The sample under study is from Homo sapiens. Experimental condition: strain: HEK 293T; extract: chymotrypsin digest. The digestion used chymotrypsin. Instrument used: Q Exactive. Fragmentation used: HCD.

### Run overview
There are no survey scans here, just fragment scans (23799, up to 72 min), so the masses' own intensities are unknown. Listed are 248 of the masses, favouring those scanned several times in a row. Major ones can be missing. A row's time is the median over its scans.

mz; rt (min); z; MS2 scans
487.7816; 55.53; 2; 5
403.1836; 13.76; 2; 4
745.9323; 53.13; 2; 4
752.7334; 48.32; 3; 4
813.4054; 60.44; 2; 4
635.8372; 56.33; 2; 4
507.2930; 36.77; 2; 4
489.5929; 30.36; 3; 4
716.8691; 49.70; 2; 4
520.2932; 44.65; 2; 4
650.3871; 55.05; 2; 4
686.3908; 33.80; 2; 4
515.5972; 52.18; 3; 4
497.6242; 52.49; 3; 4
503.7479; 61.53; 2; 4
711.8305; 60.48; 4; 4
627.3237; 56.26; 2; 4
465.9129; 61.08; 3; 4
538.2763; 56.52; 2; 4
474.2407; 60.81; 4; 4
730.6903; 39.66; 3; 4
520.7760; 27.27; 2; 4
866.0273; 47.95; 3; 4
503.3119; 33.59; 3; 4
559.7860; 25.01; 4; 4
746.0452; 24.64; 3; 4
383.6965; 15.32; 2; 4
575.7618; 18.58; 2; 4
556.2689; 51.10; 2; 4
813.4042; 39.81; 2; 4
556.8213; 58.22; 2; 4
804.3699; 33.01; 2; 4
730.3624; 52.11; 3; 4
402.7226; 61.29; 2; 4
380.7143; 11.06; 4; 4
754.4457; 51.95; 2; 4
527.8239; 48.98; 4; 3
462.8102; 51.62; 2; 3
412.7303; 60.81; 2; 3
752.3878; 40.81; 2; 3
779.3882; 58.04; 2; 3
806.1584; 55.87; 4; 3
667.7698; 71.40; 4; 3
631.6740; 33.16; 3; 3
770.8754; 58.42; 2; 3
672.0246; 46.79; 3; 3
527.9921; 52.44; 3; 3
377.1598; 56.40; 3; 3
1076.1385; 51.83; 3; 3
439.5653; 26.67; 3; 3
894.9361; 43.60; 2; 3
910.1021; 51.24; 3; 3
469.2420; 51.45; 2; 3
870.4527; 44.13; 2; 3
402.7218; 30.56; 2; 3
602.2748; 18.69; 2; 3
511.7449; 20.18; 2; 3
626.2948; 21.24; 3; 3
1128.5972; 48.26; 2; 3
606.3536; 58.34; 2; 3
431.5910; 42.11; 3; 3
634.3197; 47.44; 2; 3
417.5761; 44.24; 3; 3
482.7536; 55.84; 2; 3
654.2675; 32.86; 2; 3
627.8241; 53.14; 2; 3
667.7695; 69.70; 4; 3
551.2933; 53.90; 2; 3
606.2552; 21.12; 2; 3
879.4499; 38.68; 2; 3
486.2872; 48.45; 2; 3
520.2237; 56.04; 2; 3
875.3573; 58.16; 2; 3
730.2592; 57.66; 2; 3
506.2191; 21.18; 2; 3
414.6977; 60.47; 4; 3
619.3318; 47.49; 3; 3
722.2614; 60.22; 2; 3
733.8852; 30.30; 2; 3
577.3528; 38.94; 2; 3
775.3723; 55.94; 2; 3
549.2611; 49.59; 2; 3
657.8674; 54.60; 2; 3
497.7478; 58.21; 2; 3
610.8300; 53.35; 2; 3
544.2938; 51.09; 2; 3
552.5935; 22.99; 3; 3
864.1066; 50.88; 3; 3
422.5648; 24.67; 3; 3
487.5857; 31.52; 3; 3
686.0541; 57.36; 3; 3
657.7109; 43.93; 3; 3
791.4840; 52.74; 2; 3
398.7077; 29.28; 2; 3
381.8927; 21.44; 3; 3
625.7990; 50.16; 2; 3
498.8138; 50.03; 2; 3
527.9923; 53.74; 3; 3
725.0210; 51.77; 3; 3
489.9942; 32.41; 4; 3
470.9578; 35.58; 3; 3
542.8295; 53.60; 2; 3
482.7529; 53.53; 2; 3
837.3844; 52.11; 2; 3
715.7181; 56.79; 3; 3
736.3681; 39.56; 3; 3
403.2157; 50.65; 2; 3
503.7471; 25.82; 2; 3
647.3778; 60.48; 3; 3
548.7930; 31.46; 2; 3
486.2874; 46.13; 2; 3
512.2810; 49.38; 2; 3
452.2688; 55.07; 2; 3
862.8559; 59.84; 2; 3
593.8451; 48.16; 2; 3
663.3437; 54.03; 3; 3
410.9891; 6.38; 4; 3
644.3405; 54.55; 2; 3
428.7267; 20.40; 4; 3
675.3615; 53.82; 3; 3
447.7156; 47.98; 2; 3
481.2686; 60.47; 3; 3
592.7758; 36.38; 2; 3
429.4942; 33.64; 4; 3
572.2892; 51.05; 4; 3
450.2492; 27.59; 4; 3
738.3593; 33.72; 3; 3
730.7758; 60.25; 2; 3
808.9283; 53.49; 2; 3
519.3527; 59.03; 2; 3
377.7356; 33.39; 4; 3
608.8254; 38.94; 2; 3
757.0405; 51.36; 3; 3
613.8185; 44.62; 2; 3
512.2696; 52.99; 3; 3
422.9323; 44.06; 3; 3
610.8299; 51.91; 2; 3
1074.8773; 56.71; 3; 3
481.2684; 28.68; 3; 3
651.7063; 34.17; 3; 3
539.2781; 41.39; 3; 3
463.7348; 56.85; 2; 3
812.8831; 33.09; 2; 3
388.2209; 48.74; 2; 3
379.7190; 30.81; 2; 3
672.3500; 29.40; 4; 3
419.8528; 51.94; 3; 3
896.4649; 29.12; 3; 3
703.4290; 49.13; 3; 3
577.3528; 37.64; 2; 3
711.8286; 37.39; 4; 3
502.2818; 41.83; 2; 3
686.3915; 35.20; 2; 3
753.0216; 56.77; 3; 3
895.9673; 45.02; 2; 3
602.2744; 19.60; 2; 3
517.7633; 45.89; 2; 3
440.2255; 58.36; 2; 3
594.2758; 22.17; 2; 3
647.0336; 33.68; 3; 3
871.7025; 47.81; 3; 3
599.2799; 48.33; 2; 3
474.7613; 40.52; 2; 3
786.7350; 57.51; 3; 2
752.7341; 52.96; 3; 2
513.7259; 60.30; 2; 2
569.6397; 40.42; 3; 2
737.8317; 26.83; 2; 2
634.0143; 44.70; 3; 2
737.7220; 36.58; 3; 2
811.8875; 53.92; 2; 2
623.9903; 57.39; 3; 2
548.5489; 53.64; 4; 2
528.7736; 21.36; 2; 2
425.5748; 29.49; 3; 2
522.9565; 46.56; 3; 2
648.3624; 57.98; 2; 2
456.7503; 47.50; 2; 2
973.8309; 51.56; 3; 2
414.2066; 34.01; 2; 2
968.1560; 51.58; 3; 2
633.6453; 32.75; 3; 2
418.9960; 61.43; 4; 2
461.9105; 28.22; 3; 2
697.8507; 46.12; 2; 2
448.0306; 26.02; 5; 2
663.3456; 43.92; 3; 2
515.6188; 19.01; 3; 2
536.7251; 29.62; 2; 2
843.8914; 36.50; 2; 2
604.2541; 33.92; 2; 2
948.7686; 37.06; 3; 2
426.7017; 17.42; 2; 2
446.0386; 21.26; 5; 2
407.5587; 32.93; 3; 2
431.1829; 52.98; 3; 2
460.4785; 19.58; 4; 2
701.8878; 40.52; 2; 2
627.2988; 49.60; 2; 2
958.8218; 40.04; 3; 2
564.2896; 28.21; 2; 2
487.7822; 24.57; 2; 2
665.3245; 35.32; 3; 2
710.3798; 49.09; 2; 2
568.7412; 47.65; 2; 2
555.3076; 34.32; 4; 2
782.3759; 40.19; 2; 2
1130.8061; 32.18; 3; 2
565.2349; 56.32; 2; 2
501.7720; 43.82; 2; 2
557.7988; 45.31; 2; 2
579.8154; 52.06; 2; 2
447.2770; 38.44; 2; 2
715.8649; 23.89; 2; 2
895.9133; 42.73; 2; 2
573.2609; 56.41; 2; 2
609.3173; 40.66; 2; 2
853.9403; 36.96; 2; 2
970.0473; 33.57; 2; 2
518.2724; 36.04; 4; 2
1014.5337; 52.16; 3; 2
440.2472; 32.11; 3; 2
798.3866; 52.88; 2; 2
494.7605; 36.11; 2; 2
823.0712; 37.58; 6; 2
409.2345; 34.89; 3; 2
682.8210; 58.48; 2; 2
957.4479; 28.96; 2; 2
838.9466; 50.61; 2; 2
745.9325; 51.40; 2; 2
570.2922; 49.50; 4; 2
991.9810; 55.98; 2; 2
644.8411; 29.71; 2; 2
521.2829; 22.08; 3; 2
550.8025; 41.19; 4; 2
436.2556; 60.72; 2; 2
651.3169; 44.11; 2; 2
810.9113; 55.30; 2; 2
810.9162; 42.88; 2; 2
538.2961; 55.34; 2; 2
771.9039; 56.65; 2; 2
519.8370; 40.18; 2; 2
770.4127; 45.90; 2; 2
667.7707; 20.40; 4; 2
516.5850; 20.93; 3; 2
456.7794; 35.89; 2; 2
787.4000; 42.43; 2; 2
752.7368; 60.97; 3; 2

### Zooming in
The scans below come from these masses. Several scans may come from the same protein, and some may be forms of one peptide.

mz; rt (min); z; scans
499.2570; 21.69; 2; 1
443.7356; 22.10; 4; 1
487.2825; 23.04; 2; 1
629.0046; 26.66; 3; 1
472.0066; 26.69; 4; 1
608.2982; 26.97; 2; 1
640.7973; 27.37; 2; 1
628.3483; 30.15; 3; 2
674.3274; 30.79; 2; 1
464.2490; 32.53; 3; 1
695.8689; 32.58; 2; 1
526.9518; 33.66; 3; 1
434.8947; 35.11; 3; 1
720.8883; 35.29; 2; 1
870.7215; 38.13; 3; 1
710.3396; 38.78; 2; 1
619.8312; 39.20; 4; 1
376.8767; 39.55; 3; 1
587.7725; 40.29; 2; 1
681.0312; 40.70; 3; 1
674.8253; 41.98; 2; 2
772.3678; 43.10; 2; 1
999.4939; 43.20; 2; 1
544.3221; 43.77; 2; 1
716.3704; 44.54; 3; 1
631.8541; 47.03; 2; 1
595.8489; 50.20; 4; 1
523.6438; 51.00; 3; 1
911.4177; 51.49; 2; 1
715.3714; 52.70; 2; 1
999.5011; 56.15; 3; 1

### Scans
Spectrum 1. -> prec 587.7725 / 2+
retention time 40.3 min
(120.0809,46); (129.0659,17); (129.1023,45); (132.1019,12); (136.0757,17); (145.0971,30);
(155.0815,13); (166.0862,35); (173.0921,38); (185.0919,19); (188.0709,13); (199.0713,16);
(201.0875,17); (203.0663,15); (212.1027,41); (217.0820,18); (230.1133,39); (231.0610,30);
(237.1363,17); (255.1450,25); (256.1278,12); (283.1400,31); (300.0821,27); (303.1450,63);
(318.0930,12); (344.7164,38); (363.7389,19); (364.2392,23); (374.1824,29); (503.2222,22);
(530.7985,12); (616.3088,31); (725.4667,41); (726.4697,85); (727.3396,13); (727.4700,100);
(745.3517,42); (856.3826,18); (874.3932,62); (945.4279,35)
Top hit: GATAEELEAHF
Match confidence: secure
Labelled peaks: Imm-F = 120.0809 | b2+ = 129.0659 | int AT-CO = 145.0971 | int AT-H2O = 155.0815 | y1+ = 166.0862 | int AT = 173.0921 | int AE = 201.0875 | b3-H2O+ = 212.1027 | b3+ = 230.1133 | b4-H2O+ = 283.1400 | y2+ = 303.1450 | y3+ = 374.1824 | y4+ = 503.2222 | y5+ = 616.3088 | y6-H2O+ = 727.3396 | y6+ = 745.3517 | y7-H2O+ = 856.3826 | y7+ = 874.3932 | y8+ = 945.4279

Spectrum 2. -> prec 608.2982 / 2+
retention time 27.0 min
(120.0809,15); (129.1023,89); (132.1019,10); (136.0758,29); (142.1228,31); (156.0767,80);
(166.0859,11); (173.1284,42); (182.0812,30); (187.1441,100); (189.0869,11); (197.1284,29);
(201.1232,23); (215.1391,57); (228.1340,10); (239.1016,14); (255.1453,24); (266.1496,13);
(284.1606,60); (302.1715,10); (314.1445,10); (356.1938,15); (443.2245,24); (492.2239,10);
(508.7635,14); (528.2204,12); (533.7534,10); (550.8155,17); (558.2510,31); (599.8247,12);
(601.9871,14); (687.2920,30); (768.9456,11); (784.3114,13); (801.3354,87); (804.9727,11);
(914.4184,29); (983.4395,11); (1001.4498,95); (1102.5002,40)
Top hit: ITSLNEDSTVH
Match confidence: secure
Labelled peaks: y1+ = 156.0767 | int SL-CO = 173.1284 | a2+ = 187.1441 | int TS = 189.0869 | b2-H2O+ = 197.1284 | int SL = 201.1232 | b2+ = 215.1391 | int LN = 228.1340 | y2+ = 255.1453 | b3-H2O+ = 284.1606 | b3+ = 302.1715 | y3+ = 356.1938 | y4+ = 443.2245 | y9-H2O++ = 492.2239 | y5+ = 558.2510 | y6+ = 687.2920 | y7-NH3+ = 784.3114 | y7+ = 801.3354 | y8+ = 914.4184 | y9-H2O+ = 983.4395 | y9+ = 1001.4498 | y10+ = 1102.5002

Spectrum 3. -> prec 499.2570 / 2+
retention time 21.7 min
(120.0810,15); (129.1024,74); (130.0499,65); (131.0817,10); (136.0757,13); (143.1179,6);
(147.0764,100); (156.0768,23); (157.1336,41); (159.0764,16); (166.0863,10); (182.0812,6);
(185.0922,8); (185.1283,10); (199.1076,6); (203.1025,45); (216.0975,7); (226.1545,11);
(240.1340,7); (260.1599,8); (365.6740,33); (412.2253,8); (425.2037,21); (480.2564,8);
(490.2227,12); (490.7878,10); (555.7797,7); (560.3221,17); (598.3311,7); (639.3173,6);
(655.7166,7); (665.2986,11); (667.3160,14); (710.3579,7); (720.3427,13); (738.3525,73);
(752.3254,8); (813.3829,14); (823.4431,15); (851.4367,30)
Top hit: AIGTHGSNIQ
Match confidence: probable
Labelled peaks: y1-NH3+ = 130.0499 | int GT-CO = 131.0817 | y1+ = 147.0764 | a2+ = 157.1336 | int GT = 159.0764 | b2+ = 185.1283 | y2+ = 260.1599 | b5+ = 480.2564 | a8+ = 710.3579 | b8-H2O+ = 720.3427 | b8+ = 738.3525 | y8+ = 813.3829 | a9+ = 823.4431 | b9+ = 851.4367

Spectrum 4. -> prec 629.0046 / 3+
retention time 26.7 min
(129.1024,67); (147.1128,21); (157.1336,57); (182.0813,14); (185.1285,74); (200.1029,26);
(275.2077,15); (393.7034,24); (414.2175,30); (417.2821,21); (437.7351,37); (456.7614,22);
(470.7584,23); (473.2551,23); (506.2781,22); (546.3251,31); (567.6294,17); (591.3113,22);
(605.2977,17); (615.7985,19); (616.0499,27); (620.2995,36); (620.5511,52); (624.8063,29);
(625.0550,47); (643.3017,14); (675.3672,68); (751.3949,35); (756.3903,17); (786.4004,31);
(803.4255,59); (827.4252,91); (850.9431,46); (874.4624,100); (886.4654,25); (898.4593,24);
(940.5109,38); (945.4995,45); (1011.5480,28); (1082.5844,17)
Top hit: LAAQKEADLAAQEEAAKK
Match confidence: secure
Labelled peaks: y1-H2O+ = 129.1024 | y1+ = 147.1128 | a2+ = 157.1336 | b2+ = 185.1285 | int AQ = 200.1029 | y2+ = 275.2077 | y7-NH3++ = 393.7034 | b8++ = 414.2175 | y4+ = 417.2821 | y8++ = 437.7351 | b9++ = 470.7584 | y9++ = 473.2551 | b10++ = 506.2781 | y5+ = 546.3251 | y16+++ = 567.6294 | y17+++ = 591.3113 | y6+ = 675.3672 | y14++ = 751.3949 | y7-NH3+ = 786.4004 | y7+ = 803.4255 | b8+ = 827.4252 | y16++ = 850.9431 | y8+ = 874.4624 | y17++ = 886.4654 | b9+ = 940.5109 | y9+ = 945.4995 | b10+ = 1011.5480 | b11+ = 1082.5844

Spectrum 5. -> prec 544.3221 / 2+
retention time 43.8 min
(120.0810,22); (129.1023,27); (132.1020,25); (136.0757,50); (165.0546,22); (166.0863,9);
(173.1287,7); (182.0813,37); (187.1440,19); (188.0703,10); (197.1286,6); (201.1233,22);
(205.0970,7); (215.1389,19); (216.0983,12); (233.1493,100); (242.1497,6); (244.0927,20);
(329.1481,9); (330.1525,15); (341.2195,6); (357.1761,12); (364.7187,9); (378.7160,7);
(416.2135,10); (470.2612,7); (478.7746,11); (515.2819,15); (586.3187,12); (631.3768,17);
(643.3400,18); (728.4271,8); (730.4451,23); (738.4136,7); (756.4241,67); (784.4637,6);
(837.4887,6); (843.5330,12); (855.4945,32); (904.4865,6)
Top hit: TGKEVAGLVTL
Match confidence: secure
Labelled peaks: y1+ = 132.1020 | int VT-CO = 173.1287 | int VT = 201.1233 | y2-H2O+ = 215.1389 | y2+ = 233.1493 | int AGL = 242.1497 | int VAGL = 341.2195 | int EVAG = 357.1761 | b8++ = 378.7160 | b4+ = 416.2135 | b10-NH3++ = 470.2612 | b10++ = 478.7746 | b5+ = 515.2819 | b6+ = 586.3187 | b7+ = 643.3400 | a8+ = 728.4271 | b8-H2O+ = 738.4136 | b8+ = 756.4241 | b9-H2O+ = 837.4887 | b9+ = 855.4945

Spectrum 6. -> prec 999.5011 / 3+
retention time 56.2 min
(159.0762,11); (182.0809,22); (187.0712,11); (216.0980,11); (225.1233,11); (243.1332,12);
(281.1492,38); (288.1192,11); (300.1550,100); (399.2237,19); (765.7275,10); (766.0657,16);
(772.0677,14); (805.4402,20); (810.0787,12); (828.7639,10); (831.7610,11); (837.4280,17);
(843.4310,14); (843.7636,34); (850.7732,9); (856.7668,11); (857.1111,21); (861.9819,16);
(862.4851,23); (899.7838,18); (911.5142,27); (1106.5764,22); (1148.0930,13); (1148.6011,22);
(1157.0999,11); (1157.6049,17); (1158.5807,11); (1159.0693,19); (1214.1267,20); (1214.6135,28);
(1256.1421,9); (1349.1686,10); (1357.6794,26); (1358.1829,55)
Top hit: none found

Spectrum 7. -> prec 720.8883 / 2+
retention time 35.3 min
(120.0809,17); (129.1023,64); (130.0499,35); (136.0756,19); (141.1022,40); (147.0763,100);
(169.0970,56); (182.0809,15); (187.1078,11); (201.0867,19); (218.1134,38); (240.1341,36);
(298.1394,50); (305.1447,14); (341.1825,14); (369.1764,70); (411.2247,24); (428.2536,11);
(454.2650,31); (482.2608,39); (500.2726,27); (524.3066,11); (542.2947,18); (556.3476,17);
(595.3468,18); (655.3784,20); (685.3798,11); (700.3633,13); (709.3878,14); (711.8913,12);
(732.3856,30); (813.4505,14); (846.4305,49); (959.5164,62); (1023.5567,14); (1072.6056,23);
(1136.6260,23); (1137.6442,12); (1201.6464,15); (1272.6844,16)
Top hit: APAEILNGKEISAQ
Match confidence: secure
Labelled peaks: y1-NH3+ = 130.0499 | a2+ = 141.1022 | y1+ = 147.0763 | b2+ = 169.0970 | y2-NH3+ = 201.0867 | y2+ = 218.1134 | b3+ = 240.1341 | int PAE = 298.1394 | y3+ = 305.1447 | a4+ = 341.1825 | b4+ = 369.1764 | int PAEI = 411.2247 | int GKEI = 428.2536 | a5+ = 454.2650 | b5+ = 482.2608 | int PAEIL = 524.3066 | b6+ = 595.3468 | b7+ = 709.3878 | parent-H2O++ = 711.8913 | y7+ = 732.3856 | y8+ = 846.4305 | y9+ = 959.5164 | b10+ = 1023.5567 | y10+ = 1072.6056 | b11+ = 1136.6260 | y11+ = 1201.6464 | y12+ = 1272.6844

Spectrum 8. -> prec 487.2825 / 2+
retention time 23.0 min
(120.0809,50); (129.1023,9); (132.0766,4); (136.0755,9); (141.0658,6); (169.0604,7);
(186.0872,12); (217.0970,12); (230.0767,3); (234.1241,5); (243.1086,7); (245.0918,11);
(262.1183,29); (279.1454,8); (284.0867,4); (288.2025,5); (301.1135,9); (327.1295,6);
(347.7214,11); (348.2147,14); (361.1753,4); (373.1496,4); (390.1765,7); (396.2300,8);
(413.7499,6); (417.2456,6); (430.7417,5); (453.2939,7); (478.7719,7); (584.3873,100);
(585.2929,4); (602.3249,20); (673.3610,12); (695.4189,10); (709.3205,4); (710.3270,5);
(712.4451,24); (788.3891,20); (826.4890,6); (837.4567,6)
Top hit: none found
Part of the spectrum fits: ANDANAERL, charge 2, m/z 487.24; its peaks: b2+ = 186.0872 | y2+ = 288.2025 | b3+ = 301.1135 | y3+ = 417.2456 | y5+ = 602.3249 | y6+ = 673.3610 | y7+ = 788.3891

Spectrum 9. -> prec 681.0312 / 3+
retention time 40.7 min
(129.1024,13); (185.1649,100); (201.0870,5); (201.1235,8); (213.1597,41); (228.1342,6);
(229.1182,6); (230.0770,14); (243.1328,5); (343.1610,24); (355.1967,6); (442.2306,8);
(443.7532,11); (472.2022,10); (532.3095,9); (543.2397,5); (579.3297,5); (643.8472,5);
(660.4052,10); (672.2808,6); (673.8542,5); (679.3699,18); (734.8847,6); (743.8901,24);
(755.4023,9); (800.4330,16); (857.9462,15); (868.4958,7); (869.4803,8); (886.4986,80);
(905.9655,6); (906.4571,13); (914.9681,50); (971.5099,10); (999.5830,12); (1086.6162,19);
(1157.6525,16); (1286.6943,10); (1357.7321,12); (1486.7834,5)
Top hit: VLNDLEAEASLPEKKGNTL
Match confidence: secure
Labelled peaks: a2+ = 185.1649 | int EA = 201.0870 | int SL = 201.1235 | b2+ = 213.1597 | int LN = 228.1342 | int DL = 229.1182 | int ND = 230.0770 | int LE = 243.1328 | int LND = 343.1610 | int PEK = 355.1967 | b4+ = 442.2306 | y8++ = 443.7532 | int NDLE = 472.2022 | y5+ = 532.3095 | y11++ = 579.3297 | y12++ = 643.8472 | y6+ = 660.4052 | y13++ = 679.3699 | y14-H2O++ = 734.8847 | y14++ = 743.8901 | y15++ = 800.4330 | y16++ = 857.9462 | y8-H2O+ = 868.4958 | y8-NH3+ = 869.4803 | y8+ = 886.4986 | y17-H2O++ = 905.9655 | y17-NH3++ = 906.4571 | y17++ = 914.9681 | y18++ = 971.5099 | y9+ = 999.5830 | y10+ = 1086.6162 | y11+ = 1157.6525 | y12+ = 1286.6943 | y13+ = 1357.7321 | y14+ = 1486.7834

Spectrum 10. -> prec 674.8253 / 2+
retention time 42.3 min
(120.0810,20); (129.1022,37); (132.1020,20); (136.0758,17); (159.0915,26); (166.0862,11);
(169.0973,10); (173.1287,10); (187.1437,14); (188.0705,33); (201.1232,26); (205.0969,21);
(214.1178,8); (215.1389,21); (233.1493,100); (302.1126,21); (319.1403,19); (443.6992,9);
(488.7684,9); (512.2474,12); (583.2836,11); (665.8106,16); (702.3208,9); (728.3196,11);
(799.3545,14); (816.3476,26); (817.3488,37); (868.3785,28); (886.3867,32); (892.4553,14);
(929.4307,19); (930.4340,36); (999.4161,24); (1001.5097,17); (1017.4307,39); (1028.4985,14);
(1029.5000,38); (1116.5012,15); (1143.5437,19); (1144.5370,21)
Top hit: APGSAAQTN(deam)SMVTL
Match confidence: probable
Labelled peaks: y1+ = 132.1020 | b2+ = 169.0973 | y2-H2O+ = 215.1389 | y2+ = 233.1493 | int PGSAAQ = 512.2474 | b7+ = 583.2836 | b9+ = 799.3545 | b10-H2O+ = 868.3785 | b10+ = 886.3867 | b11-H2O+ = 999.4161 | b11+ = 1017.4307 | b12+ = 1116.5012

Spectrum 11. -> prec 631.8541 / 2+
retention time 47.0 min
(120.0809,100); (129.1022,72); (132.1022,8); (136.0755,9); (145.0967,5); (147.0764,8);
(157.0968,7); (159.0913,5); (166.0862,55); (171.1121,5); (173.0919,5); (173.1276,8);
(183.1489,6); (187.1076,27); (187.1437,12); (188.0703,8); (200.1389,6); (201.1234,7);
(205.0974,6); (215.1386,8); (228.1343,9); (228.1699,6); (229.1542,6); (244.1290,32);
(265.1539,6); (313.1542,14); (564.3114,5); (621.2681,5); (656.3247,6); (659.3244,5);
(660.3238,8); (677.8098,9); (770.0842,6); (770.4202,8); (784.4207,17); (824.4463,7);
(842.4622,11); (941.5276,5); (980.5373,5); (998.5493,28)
Top hit: TLKPISDSVGVF
Match confidence: probable
Labelled peaks: Imm-F = 120.0809 | int VG-CO = 129.1022 | int VG = 157.0968 | y1+ = 166.0862 | int IS-CO = 173.1276 | int SV = 187.1076 | a2+ = 187.1437 | int IS = 201.1234 | b2+ = 215.1386 | int SVG = 244.1290 | y2+ = 265.1539 | b8-H2O+ = 824.4463 | b8+ = 842.4622 | b9+ = 941.5276 | b10-H2O+ = 980.5373 | b10+ = 998.5493

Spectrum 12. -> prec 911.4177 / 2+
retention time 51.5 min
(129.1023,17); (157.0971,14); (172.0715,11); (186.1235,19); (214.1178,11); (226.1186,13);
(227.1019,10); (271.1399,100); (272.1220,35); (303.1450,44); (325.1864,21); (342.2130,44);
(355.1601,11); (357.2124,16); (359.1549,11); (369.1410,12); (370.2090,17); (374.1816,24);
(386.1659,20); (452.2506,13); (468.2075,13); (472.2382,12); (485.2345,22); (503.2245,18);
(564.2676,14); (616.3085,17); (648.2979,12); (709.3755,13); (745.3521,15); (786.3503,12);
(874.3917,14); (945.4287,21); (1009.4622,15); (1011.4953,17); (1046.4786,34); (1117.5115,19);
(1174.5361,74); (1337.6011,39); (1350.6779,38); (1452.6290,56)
Relative to scan 1, the neutral mass is about 647.29 Da heavier. Recurring here: scan 1's y2+, y3+, y4+, y5+, y6+, y7+ and y8+.
Top hit: VGNVDYGATAEELEAHF
Match confidence: secure
Labelled peaks: a2+ = 129.1023 | b2+ = 157.0971 | int GN = 172.0715 | int NV-CO = 186.1235 | int NV = 214.1178 | b3+ = 271.1399 | y2+ = 303.1450 | a4+ = 342.2130 | b4+ = 370.2090 | y3+ = 374.1816 | int GNVD = 386.1659 | b5-NH3+ = 468.2075 | b5+ = 485.2345 | y4+ = 503.2245 | y5+ = 616.3085 | b6+ = 648.2979 | y6+ = 745.3521 | y7+ = 874.3917 | y8+ = 945.4287 | y9+ = 1046.4786 | y10+ = 1117.5115 | y11+ = 1174.5361 | y12+ = 1337.6011 | y13+ = 1452.6290
Looks chimeric with: VGDLSPEITTEDIKSAF, charge 2, m/z 911.46; its peaks: b3+ = 272.1220 | y4+ = 452.2506 | b5+ = 472.2382 | y9+ = 1011.4953 | y12+ = 1350.6779

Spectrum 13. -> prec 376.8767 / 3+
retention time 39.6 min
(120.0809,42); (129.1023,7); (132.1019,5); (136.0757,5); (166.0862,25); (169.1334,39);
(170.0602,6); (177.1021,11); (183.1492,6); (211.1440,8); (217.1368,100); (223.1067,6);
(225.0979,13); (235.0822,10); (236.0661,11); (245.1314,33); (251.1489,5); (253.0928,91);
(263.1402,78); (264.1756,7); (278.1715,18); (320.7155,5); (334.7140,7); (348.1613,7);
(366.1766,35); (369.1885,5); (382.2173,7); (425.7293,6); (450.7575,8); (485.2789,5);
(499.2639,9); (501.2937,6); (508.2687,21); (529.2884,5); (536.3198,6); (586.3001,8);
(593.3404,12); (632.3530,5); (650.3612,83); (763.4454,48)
Top hit: LDHIGGTRLF
Match confidence: secure
Labelled peaks: Imm-F = 120.0809 | y1+ = 166.0862 | b3+ = 366.1766 | b8++ = 425.7293 | y8++ = 450.7575 | y9-H2O++ = 499.2639 | y9++ = 508.2687 | y4+ = 536.3198 | y5+ = 593.3404 | y6-H2O+ = 632.3530 | y6+ = 650.3612 | y7+ = 763.4454

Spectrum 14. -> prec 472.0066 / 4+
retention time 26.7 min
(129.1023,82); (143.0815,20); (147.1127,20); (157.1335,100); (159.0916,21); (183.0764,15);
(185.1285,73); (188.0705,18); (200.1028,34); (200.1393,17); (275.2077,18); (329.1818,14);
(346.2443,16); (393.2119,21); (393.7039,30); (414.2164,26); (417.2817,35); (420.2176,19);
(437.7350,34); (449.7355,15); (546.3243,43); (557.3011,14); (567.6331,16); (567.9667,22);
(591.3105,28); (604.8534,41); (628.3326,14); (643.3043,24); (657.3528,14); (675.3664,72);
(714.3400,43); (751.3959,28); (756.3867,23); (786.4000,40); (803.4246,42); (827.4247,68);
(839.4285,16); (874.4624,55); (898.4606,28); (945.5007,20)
Same neutral mass as scan 4, in a different charge state and at about the same time. Recurring here: that scan's y6+, y7+, y8+, y8++, y9+, y14++, y16+++ and y17+++.
Top hit: LAAQKEADLAAQEEAAKK
Match confidence: secure
Labelled peaks: y1-H2O+ = 129.1023 | int AA = 143.0815 | y1+ = 147.1127 | a2+ = 157.1335 | b2+ = 185.1285 | int AQ = 200.1028 | int AK = 200.1393 | y2+ = 275.2077 | y6-H2O++ = 329.1818 | y3+ = 346.2443 | y7-H2O++ = 393.2119 | y7-NH3++ = 393.7039 | b8++ = 414.2164 | y4+ = 417.2817 | y8++ = 437.7350 | y5+ = 546.3243 | y16+++ = 567.6331 | y16+++ 13C = 567.9667 | y17+++ = 591.3105 | y6-H2O+ = 657.3528 | y6+ = 675.3664 | y14++ = 751.3959 | y7-NH3+ = 786.4000 | y7+ = 803.4246 | b8+ = 827.4247 | y8+ = 874.4624 | y9+ = 945.5007

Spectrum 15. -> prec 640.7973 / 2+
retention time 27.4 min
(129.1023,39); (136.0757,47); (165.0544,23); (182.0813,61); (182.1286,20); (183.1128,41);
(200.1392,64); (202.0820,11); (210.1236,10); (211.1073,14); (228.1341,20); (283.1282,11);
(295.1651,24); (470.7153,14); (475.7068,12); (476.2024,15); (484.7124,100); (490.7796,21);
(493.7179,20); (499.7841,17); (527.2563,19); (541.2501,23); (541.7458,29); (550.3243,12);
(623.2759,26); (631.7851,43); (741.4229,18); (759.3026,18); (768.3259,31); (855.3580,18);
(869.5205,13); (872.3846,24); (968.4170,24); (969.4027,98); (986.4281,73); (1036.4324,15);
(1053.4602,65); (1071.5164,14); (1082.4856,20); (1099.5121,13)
Top hit: QVGNRDDSNLY
Match confidence: probable
Labelled peaks: Imm-Y = 136.0757 | y1+ = 182.0813 | a2+ = 200.1392 | int SN = 202.0820 | b2-H2O+ = 210.1236 | b2-NH3+ = 211.1073 | b2+ = 228.1341 | y2+ = 295.1651 | b9-H2O++ = 484.7124 | b9++ = 493.7179 | b10-H2O++ = 541.2501 | b10-NH3++ = 541.7458 | parent-H2O++ = 631.7851 | b7-NH3+ = 768.3259 | b8-NH3+ = 855.3580 | b8+ = 872.3846 | b9-H2O+ = 968.4170 | b9-NH3+ = 969.4027 | b9+ = 986.4281 | y9-NH3+ = 1036.4324 | y9+ = 1053.4602 | a10+ = 1071.5164 | b10-NH3+ = 1082.4856 | b10+ = 1099.5121

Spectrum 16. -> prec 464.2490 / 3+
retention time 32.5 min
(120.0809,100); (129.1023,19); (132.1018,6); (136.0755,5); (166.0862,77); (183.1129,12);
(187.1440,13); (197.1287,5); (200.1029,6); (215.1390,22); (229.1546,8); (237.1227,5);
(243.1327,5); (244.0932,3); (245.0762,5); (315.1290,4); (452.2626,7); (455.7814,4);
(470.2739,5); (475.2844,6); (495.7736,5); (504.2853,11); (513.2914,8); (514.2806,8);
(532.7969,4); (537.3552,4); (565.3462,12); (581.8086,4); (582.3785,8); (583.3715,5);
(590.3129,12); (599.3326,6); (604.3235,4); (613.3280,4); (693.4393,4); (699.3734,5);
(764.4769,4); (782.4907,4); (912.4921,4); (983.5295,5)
Top hit: EIARIKAQDEAF
Match confidence: secure
Labelled peaks: Imm-F = 120.0809 | y1+ = 166.0862 | int AQ = 200.1029 | a2+ = 215.1390 | y2+ = 237.1227 | b2+ = 243.1327 | int QD = 244.0932 | int DE = 245.0762 | int AQD = 315.1290 | b4-H2O+ = 452.2626 | b8++ = 455.7814 | b4+ = 470.2739 | b9-H2O++ = 504.2853 | b9++ = 513.2914 | b5-H2O+ = 565.3462 | b11-H2O++ = 604.3235 | b11++ = 613.3280 | b6-H2O+ = 693.4393 | b7-H2O+ = 764.4769 | b7+ = 782.4907

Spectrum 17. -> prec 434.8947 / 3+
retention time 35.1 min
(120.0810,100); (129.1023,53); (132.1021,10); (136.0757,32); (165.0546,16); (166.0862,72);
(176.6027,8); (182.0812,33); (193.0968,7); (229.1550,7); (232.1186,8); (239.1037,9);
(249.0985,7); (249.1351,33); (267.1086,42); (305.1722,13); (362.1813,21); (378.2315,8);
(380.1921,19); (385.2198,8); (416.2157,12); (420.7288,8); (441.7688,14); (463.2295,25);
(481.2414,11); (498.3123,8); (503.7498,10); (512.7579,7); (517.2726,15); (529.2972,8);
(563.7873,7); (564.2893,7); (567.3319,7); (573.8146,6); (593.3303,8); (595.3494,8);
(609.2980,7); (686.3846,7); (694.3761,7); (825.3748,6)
Top hit: HELTQTDKALF
Match confidence: secure
Labelled peaks: Imm-F = 120.0810 | y1+ = 166.0862 | b4-H2O++ = 232.1186 | b2-H2O+ = 249.0985 | b2+ = 267.1086 | b3-H2O+ = 362.1813 | b3+ = 380.1921 | int TDKA = 416.2157 | b4-H2O+ = 463.2295 | b4+ = 481.2414 | b9-H2O++ = 503.7498 | b9++ = 512.7579 | y5+ = 593.3303 | b5+ = 609.2980 | y6+ = 694.3761 | b7+ = 825.3748

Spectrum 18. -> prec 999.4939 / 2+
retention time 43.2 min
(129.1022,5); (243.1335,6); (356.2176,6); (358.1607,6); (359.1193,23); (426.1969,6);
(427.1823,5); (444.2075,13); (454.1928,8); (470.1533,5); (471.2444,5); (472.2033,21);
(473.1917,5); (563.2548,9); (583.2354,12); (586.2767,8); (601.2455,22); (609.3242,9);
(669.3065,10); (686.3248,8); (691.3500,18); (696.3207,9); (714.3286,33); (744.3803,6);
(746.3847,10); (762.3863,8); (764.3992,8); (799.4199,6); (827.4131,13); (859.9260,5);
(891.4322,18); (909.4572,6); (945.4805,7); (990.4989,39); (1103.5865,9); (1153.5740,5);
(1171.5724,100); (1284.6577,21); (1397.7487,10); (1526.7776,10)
Top hit: GADDIELLPEAQHKAEVY
Match confidence: probable
Labelled peaks: int IE = 243.1335 | int IEL = 356.2176 | int DIE = 358.1607 | b4+ = 359.1193 | int PEAQ = 426.1969 | a5+ = 444.2075 | b5-H2O+ = 454.1928 | int DIEL = 471.2444 | b5+ = 472.2033 | int PEAQH = 563.2548 | b6-H2O+ = 583.2354 | b6+ = 601.2455 | y5+ = 609.3242 | b13-H2O++ = 686.3248 | int PEAQHK = 691.3500 | b7-H2O+ = 696.3207 | b7+ = 714.3286 | y6+ = 746.3847 | a8+ = 799.4199 | b8+ = 827.4131 | y8+ = 945.4805 | y10+ = 1171.5724 | y11+ = 1284.6577 | y12+ = 1397.7487 | y13+ = 1526.7776

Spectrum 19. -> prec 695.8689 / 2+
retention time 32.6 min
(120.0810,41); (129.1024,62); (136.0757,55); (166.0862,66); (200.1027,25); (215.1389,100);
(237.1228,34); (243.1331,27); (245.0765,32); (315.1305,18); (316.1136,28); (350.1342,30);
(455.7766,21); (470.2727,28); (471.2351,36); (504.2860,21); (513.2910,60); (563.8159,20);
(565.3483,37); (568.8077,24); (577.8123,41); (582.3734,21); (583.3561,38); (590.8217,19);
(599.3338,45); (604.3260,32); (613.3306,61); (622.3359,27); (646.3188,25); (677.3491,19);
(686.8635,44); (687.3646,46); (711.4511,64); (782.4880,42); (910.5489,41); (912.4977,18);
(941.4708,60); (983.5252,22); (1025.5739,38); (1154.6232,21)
The same neutral mass as scan 16, in a different charge state and at about the same time. The peaks in common include that scan's b2+, b4+, b7+, b8++, b9++, b11++, y1+ and y2+.
Top hit: EIARIKAQDEAF
Match confidence: secure
Labelled peaks: Imm-F = 120.0810 | y1+ = 166.0862 | int AQ = 200.1027 | a2+ = 215.1389 | y2+ = 237.1228 | b2+ = 243.1331 | int DE = 245.0765 | int AQD = 315.1305 | int DEA = 316.1136 | b8++ = 455.7766 | b4+ = 470.2727 | b9-H2O++ = 504.2860 | b9++ = 513.2910 | b5-H2O+ = 565.3483 | b10-H2O++ = 568.8077 | b10++ = 577.8123 | b5+ = 583.3561 | b11-H2O++ = 604.3260 | b11++ = 613.3306 | parent-H2O++ = 686.8635 | parent-H2O++ 13C = 687.3646 | b6+ = 711.4511 | b7+ = 782.4880 | b8+ = 910.5489 | b9+ = 1025.5739 | b10+ = 1154.6232

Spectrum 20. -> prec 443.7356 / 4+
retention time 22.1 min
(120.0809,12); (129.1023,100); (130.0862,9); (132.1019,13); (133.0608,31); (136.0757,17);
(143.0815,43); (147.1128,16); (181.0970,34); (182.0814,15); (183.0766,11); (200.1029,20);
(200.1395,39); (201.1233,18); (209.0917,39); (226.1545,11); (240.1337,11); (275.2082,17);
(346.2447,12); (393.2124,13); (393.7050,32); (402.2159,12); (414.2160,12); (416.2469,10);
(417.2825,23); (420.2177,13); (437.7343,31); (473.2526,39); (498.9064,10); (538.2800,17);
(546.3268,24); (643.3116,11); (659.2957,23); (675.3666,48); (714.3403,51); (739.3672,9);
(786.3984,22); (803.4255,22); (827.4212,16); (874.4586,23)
Compared with scan 4, the neutral mass is about 113.08 Da lighter. Recurring here: that scan's y2+, y4+, y5+, y6+, y7+, y8+, y8++ and y9++. Shifted by that mass, divided by the ion's charge: that scan's b8+ to 714.3403 (b7+ here), b9+ to 827.4212 (b8+ here), b9++ to 414.2160 (b8++ here).
Top hit: AAQKEADLAAQEEAAKK
Match confidence: secure
Labelled peaks: y1-H2O+ = 129.1023 | y1-NH3+ = 130.0862 | b2+ = 143.0815 | y1+ = 147.1128 | int AQ = 200.1029 | int AK = 200.1395 | y2+ = 275.2082 | y3+ = 346.2447 | y7-H2O++ = 393.2124 | y7-NH3++ = 393.7050 | y7++ = 402.2159 | b8++ = 414.2160 | y4+ = 417.2825 | y8++ = 437.7343 | y9++ = 473.2526 | y5+ = 546.3268 | y6+ = 675.3666 | b7+ = 714.3403 | y7-NH3+ = 786.3984 | y7+ = 803.4255 | b8+ = 827.4212 | y8+ = 874.4586

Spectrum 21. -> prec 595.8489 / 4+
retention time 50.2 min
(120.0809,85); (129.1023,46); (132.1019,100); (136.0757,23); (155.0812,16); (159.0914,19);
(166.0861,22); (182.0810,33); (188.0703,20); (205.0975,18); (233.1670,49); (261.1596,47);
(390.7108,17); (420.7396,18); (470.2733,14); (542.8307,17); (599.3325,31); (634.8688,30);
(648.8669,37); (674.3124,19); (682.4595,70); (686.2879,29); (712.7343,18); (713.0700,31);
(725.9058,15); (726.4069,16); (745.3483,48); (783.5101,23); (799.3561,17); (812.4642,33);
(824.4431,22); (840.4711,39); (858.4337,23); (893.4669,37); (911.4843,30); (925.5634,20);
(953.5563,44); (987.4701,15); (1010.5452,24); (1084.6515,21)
Top hit: KNQVTQLKEQVPGFTPRLAIL
Match confidence: probable
Labelled peaks: Imm-F = 120.0809 | y1+ = 132.1019 | b4+ = 470.2733 | y10++ = 542.8307 | b10++ = 599.3325 | b11++ = 648.8669 | y6+ = 682.4595 | b19+++ = 712.7343 | b19+++ 13C = 713.0700 | b13++ = 725.9058 | b13++ 13C = 726.4069 | y7+ = 783.5101 | b7+ = 812.4642 | y10+ = 1084.6515

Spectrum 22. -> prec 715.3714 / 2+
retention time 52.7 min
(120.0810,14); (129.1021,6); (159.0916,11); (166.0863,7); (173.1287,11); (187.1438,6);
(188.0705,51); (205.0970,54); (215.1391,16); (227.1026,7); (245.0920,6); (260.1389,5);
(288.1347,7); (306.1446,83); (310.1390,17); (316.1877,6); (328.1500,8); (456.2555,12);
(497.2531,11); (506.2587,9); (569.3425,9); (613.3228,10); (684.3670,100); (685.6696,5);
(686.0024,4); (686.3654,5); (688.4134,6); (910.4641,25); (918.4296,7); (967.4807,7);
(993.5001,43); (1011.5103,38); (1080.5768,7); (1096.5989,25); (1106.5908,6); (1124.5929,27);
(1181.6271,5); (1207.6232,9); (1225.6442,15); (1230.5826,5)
Top hit: ARLDIDPETITW
Match confidence: secure
Labelled peaks: Imm-W = 159.0916 | int TI-CO = 187.1438 | y1+ = 205.0970 | int TI = 215.1391 | int PE = 227.1026 | y2-H2O+ = 288.1347 | y2+ = 306.1446 | int PET-H2O = 310.1390 | int TIT = 316.1877 | int PET = 328.1500 | b4+ = 456.2555 | b9-H2O++ = 497.2531 | b9++ = 506.2587 | b5+ = 569.3425 | b11++ = 613.3228 | b6+ = 684.3670 | b8+ = 910.4641 | b9-H2O+ = 993.5001 | b9+ = 1011.5103 | a10+ = 1096.5989 | b10-H2O+ = 1106.5908 | b10+ = 1124.5929 | b11-H2O+ = 1207.6232 | b11+ = 1225.6442

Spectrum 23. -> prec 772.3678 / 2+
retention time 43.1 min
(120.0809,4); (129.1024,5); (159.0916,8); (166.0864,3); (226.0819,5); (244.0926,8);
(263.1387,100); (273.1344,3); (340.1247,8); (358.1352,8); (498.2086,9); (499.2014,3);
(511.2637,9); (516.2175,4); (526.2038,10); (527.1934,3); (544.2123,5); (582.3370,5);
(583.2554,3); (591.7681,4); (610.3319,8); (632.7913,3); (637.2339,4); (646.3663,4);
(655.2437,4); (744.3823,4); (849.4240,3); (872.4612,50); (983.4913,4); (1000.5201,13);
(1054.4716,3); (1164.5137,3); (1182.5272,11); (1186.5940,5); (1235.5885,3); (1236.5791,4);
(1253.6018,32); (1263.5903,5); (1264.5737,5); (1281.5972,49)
Top hit: ENNWQPERQVPF
Match confidence: secure
Labelled peaks: Imm-F = 120.0809 | Imm-W = 159.0916 | y1+ = 166.0864 | b2-H2O+ = 226.0819 | b2+ = 244.0926 | y2+ = 263.1387 | b3-H2O+ = 340.1247 | b3+ = 358.1352 | int QPER = 511.2637 | a4+ = 516.2175 | b4-H2O+ = 526.2038 | b4-NH3+ = 527.1934 | b4+ = 544.2123 | b9-NH3++ = 583.2554 | b9++ = 591.7681 | int PERQV = 610.3319 | b10-NH3++ = 632.7913 | y5+ = 646.3663 | b5-NH3+ = 655.2437 | y7+ = 872.4612 | y8-NH3+ = 983.4913 | y8+ = 1000.5201 | b8+ = 1054.4716 | b9-H2O+ = 1164.5137 | b9+ = 1182.5272 | y9+ = 1186.5940 | a10+ = 1253.6018 | b10-H2O+ = 1263.5903 | b10-NH3+ = 1264.5737 | b10+ = 1281.5972

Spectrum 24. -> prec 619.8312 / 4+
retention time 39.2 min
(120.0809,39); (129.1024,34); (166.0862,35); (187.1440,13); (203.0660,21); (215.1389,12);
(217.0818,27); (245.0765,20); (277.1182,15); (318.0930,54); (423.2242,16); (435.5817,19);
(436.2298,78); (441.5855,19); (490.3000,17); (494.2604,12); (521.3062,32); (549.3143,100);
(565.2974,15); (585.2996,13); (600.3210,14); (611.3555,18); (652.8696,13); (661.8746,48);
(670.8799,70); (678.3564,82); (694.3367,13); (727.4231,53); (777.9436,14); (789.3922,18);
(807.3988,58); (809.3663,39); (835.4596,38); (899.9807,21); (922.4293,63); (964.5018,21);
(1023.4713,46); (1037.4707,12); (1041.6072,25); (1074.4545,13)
Top hit: KRLGIEKTDPTTLTDEEINRF
Match confidence: probable
Labelled peaks: Imm-F = 120.0809 | y1+ = 166.0862 | int TL-CO = 187.1440 | int TL = 215.1389 | int TD = 217.0818 | int DE = 245.0765 | y3+ = 436.2298 | b9++ = 521.3062 | y4+ = 549.3143 | b16+++ = 600.3210 | b11-H2O++ = 611.3555 | b12-H2O++ = 661.8746 | b12++ = 670.8799 | y5+ = 678.3564 | b13++ = 727.4231 | b14++ = 777.9436 | y6-H2O+ = 789.3922 | y6+ = 807.3988 | b15++ = 835.4596 | b16++ = 899.9807 | y7+ = 922.4293 | b17++ = 964.5018 | y8+ = 1023.4713 | b9+ = 1041.6072

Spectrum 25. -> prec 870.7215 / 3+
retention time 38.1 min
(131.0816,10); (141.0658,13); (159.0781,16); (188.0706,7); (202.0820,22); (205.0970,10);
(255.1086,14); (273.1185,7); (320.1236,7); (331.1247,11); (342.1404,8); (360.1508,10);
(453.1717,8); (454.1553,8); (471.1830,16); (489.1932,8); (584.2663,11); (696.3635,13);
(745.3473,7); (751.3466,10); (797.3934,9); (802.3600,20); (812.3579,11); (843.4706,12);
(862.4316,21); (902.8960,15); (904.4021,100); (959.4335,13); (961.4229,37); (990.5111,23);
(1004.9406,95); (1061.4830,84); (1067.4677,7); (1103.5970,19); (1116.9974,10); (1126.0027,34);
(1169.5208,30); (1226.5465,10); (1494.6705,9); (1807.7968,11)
Top hit: GTNSELSNPSETESERKDELSDW
Match confidence: secure
Labelled peaks: a2+ = 131.0816 | b2-H2O+ = 141.0658 | b2+ = 159.0781 | int NS = 202.0820 | y1+ = 205.0970 | b3-H2O+ = 255.1086 | b3+ = 273.1185 | y2+ = 320.1236 | int NSE = 331.1247 | b4-H2O+ = 342.1404 | b4+ = 360.1508 | b5-H2O+ = 471.1830 | b5+ = 489.1932 | b6-H2O+ = 584.2663 | y13++ = 812.3579 | y15++ = 904.4021 | y16++ = 961.4229 | y17++ = 1004.9406 | y18++ = 1061.4830 | y19-H2O++ = 1116.9974 | y19++ = 1126.0027 | y20++ = 1169.5208 | y21++ = 1226.5465 | y12+ = 1494.6705 | y15+ = 1807.7968

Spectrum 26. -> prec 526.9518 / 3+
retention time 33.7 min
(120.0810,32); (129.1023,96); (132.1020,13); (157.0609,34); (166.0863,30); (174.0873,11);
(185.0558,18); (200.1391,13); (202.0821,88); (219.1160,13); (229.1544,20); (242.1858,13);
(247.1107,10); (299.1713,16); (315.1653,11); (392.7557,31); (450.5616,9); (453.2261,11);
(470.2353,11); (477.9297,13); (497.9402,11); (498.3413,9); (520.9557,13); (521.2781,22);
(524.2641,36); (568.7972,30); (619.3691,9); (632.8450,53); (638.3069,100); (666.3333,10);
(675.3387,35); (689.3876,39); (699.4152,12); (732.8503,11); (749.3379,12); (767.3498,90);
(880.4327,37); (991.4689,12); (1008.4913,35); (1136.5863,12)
Top hit: SNLKKQIENARMF
Match confidence: secure
Labelled peaks: Imm-F = 120.0810 | y1+ = 166.0863 | a2+ = 174.0873 | b2-NH3+ = 185.0558 | b2+ = 202.0821 | int LK = 242.1858 | b3+ = 315.1653 | y3+ = 453.2261 | y12+++ = 497.9402 | int LKKQ = 498.3413 | parent-NH3+++ = 521.2781 | y4+ = 524.2641 | y9++ = 568.7972 | y10++ = 632.8450 | y5+ = 638.3069 | y11++ = 689.3876 | b6+ = 699.4152 | y6-H2O+ = 749.3379 | y6+ = 767.3498 | y7+ = 880.4327 | y8-NH3+ = 991.4689 | y8+ = 1008.4913 | y9+ = 1136.5863

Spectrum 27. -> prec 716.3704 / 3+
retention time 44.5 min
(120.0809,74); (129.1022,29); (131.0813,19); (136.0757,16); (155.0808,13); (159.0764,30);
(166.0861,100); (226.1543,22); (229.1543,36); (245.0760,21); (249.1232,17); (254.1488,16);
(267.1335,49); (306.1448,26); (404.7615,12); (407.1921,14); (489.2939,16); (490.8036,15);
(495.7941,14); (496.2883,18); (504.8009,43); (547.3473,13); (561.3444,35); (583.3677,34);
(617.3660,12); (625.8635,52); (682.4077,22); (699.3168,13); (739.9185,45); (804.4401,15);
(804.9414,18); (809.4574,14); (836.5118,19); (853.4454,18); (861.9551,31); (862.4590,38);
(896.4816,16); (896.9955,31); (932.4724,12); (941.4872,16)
Top hit: QARKVPGVTAIELDEDTGTF
Match confidence: secure
Labelled peaks: Imm-F = 120.0809 | int TG-CO = 131.0813 | int PG = 155.0808 | int TG = 159.0764 | y1+ = 166.0861 | int DE = 245.0760 | y2-H2O+ = 249.1232 | int VPG = 254.1488 | y2+ = 267.1335 | y3-H2O+ = 306.1448 | y4-H2O+ = 407.1921 | b10-H2O++ = 495.7941 | b10-NH3++ = 496.2883 | b10++ = 504.8009 | b11++ = 561.3444 | b5+ = 583.3677 | b12++ = 625.8635 | b13++ = 682.4077 | b14++ = 739.9185 | b15++ = 804.4401 | b15++ 13C = 804.9414 | b8+ = 836.5118 | b16-NH3++ = 853.4454 | b16++ = 861.9551 | b16++ 13C = 862.4590 | b18-NH3++ = 932.4724

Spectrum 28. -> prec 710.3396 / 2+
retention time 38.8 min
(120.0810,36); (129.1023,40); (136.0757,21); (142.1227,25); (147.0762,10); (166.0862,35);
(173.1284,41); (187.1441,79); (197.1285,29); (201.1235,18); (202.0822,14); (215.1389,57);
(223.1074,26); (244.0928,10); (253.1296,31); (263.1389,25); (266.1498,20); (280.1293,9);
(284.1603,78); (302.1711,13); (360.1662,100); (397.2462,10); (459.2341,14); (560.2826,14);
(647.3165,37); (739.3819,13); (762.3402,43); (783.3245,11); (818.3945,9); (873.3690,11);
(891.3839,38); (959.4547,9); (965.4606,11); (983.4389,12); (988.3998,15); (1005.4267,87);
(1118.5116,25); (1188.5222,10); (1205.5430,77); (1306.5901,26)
Relative to scan 2, the neutral mass is about 204.08 Da heavier. Shared peaks include scan 2's b2+ and b3+. Shifted by that mass: that scan's y1+ to 360.1662 (y3+ here), y2+ to 459.2341 (y4+ here), y3+ to 560.2826 (y5+ here), y4+ to 647.3165 (y6+ here), y5+ to 762.3402 (y7+ here).
Top hit: ITSLNEDSTVHGF
Match confidence: secure
Labelled peaks: Imm-F = 120.0810 | y1+ = 166.0862 | int SL-CO = 173.1284 | a2+ = 187.1441 | b2-H2O+ = 197.1285 | int SL = 201.1235 | b2+ = 215.1389 | y2+ = 223.1074 | int NE = 244.0928 | b3-H2O+ = 284.1603 | b3+ = 302.1711 | y3+ = 360.1662 | b4-H2O+ = 397.2462 | y4+ = 459.2341 | y5+ = 560.2826 | y6+ = 647.3165 | y7+ = 762.3402 | y8-H2O+ = 873.3690 | y8+ = 891.3839 | y9-NH3+ = 988.3998 | y9+ = 1005.4267 | y10+ = 1118.5116 | y11-NH3+ = 1188.5222 | y11+ = 1205.5430 | y12+ = 1306.5901

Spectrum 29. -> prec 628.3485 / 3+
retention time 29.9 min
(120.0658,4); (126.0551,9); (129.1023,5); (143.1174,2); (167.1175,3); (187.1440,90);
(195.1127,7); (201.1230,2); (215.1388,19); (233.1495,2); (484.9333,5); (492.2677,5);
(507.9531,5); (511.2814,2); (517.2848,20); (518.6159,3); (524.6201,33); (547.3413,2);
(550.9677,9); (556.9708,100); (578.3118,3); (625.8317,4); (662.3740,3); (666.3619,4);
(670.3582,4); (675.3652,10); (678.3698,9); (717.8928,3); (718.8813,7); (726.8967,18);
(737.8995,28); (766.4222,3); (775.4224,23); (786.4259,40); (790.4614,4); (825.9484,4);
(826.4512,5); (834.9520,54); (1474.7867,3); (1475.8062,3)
Top hit: TIPPPKEQMAKDKVSLT
Match confidence: secure
Labelled peaks: y1+ = 120.0658 | int PP-CO = 167.1175 | a2+ = 187.1440 | int PP = 195.1127 | int SL = 201.1230 | b2+ = 215.1388 | y2+ = 233.1495 | y14+++ = 524.6201 | y5+ = 547.3413 | y15+++ = 556.9708 | y6+ = 662.3740 | y13++ = 737.8995 | y14++ = 786.4259 | y7+ = 790.4614 | b15++ = 825.9484 | b15++ 13C = 826.4512 | y15++ = 834.9520 | y13+ = 1474.7867

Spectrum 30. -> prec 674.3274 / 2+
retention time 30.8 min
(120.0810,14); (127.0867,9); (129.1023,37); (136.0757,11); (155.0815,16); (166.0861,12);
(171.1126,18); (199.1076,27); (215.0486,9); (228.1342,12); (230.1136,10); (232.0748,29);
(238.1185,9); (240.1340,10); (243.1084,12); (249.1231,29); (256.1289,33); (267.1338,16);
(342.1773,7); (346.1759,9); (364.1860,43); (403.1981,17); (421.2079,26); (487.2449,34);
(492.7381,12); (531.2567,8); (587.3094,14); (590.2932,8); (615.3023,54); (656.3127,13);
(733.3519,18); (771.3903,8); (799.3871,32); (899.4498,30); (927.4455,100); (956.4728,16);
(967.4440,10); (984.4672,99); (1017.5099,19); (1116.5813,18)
Top hit: AC(cam)VRQPSQGPTF
Match confidence: secure
Labelled peaks: Imm-F = 120.0810 | int GP-CO = 127.0867 | int GP = 155.0815 | y1+ = 166.0861 | int PT-CO = 171.1126 | int PT = 199.1076 | b2+ = 232.0748 | int GPT-H2O = 238.1185 | y2-H2O+ = 249.1231 | int GPT = 256.1289 | y2+ = 267.1338 | y3-H2O+ = 346.1759 | y3+ = 364.1860 | y4-H2O+ = 403.1981 | y4+ = 421.2079 | b4+ = 487.2449 | b9++ = 492.7381 | y5-H2O+ = 531.2567 | a5+ = 587.3094 | b5+ = 615.3023 | y7+ = 733.3519 | a7+ = 771.3903 | b7+ = 799.3871 | a8+ = 899.4498 | b8+ = 927.4455 | a9+ = 956.4728 | b9-NH3+ = 967.4440 | b9+ = 984.4672 | y9+ = 1017.5099 | y10+ = 1116.5813

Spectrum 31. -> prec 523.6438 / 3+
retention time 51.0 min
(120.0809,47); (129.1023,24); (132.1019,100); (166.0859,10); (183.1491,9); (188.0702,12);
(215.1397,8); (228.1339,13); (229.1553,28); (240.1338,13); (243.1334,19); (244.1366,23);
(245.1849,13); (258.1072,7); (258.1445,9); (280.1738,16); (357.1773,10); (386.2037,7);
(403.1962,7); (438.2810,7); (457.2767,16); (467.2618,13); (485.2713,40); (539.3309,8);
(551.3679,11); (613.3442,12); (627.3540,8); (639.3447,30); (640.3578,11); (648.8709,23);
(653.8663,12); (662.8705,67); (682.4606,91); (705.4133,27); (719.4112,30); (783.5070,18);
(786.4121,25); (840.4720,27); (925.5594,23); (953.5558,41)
Against scan 21, this peptide measures about 811.46 Da lighter. Recurring here: that scan's y1+, y6+ and y7+.
Top hit: KEQVPGFTPRLAIL
Match confidence: secure
Labelled peaks: Imm-F = 120.0809 | y1+ = 132.1019 | int QV = 228.1339 | b2-H2O+ = 240.1338 | y2+ = 245.1849 | int EQ = 258.1072 | b2+ = 258.1445 | int EQV = 357.1773 | b3+ = 386.2037 | int PGFT = 403.1962 | int PRLA = 438.2810 | y8-NH3++ = 457.2767 | b4-H2O+ = 467.2618 | b4+ = 485.2713 | int PRLAI = 551.3679 | b11++ = 627.3540 | b6+ = 639.3447 | b12-H2O++ = 653.8663 | b12++ = 662.8705 | y6+ = 682.4606 | b13++ = 719.4112 | y7+ = 783.5070 | b7+ = 786.4121

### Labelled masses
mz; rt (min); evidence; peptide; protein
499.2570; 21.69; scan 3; AIGTHGSNIQ; FXR1
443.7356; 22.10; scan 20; AAQKEADLAAQEEAAKK; MRPL11
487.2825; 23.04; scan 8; unknown; -
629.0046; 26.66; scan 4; LAAQKEADLAAQEEAAKK; MRPL11
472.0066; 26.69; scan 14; LAAQKEADLAAQEEAAKK; MRPL11
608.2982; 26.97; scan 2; ITSLNEDSTVH; MTHFD1
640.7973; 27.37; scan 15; QVGNRDDSNLY; MTHFD1
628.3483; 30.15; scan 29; TIPPPKEQMAKDKVSLT; -
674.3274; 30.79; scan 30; AC(cam)VRQPSQGPTF; MTHFD1
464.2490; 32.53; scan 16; EIARIKAQDEAF; MRPL11
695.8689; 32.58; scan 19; EIARIKAQDEAF; MRPL11
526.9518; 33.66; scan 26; SNLKKQIENARMF; MTHFD1
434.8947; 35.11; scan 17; HELTQTDKALF; MTHFD1
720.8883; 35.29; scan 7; APAEILNGKEISAQ; MTHFD1
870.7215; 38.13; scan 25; GTNSELSNPSETESERKDELSDW; FXR1
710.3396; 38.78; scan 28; ITSLNEDSTVHGF; MTHFD1
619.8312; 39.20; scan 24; KRLGIEKTDPTTLTDEEINRF; MTHFD1
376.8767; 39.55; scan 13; LDHIGGTRLF; YPEL5
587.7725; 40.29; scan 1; GATAEELEAHF; PABPN1 (or a close relative)
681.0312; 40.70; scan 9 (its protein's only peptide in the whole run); VLNDLEAEASLPEKKGNTL; NOP16 (rests on one peptide)
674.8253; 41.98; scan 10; APGSAAQTN(deam)SMVTL; -
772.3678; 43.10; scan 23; ENNWQPERQVPF; FXR1
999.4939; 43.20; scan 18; GADDIELLPEAQHKAEVY; MTHFD1
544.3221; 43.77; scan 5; TGKEVAGLVTL; MRPL11
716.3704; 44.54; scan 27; QARKVPGVTAIELDEDTGTF; FXR1
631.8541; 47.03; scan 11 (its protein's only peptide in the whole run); TLKPISDSVGVF; MCU (rests on one peptide)
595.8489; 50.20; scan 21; KNQVTQLKEQVPGFTPRLAIL; MTHFD1
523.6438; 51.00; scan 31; KEQVPGFTPRLAIL; MTHFD1
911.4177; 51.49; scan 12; VGNVDYGATAEELEAHF; PABPN1 (or a close relative)
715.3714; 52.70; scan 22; ARLDIDPETITW; MTHFD1
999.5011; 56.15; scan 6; unknown; -

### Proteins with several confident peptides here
- Scans 1 and 12: 2 peptides of Polyadenylate-binding protein 2 (PABPN1, Q86U42). These scans cover residues 176-192 of its 306 residues. Each could also come from a close relative.
- Scans 2, 7, 15, 17, 18, 21, 22, 24, 26, 28, 30 and 31: 12 peptides of C-1-tetrahydrofolate synthase, cytoplasmic (MTHFD1, P11586). These scans cover residues 2-15, 21-52, 85-97, 407-418, 466-476, 498-530, 736-748 and 835-852 of its 935 residues.
- Scans 3, 23, 25 and 27: 4 peptides of RNA-binding protein FXR1 (FXR1, P51114). These scans cover residues 33-44, 233-262 and 400-422 of its 621 residues.
- Scans 4, 5, 14, 16, 19 and 20: 4 peptides of Large ribosomal subunit protein uL11m (MRPL11, Q9Y3B7). These scans cover residues 104-114, 119-130 and 175-192 of its 192 residues.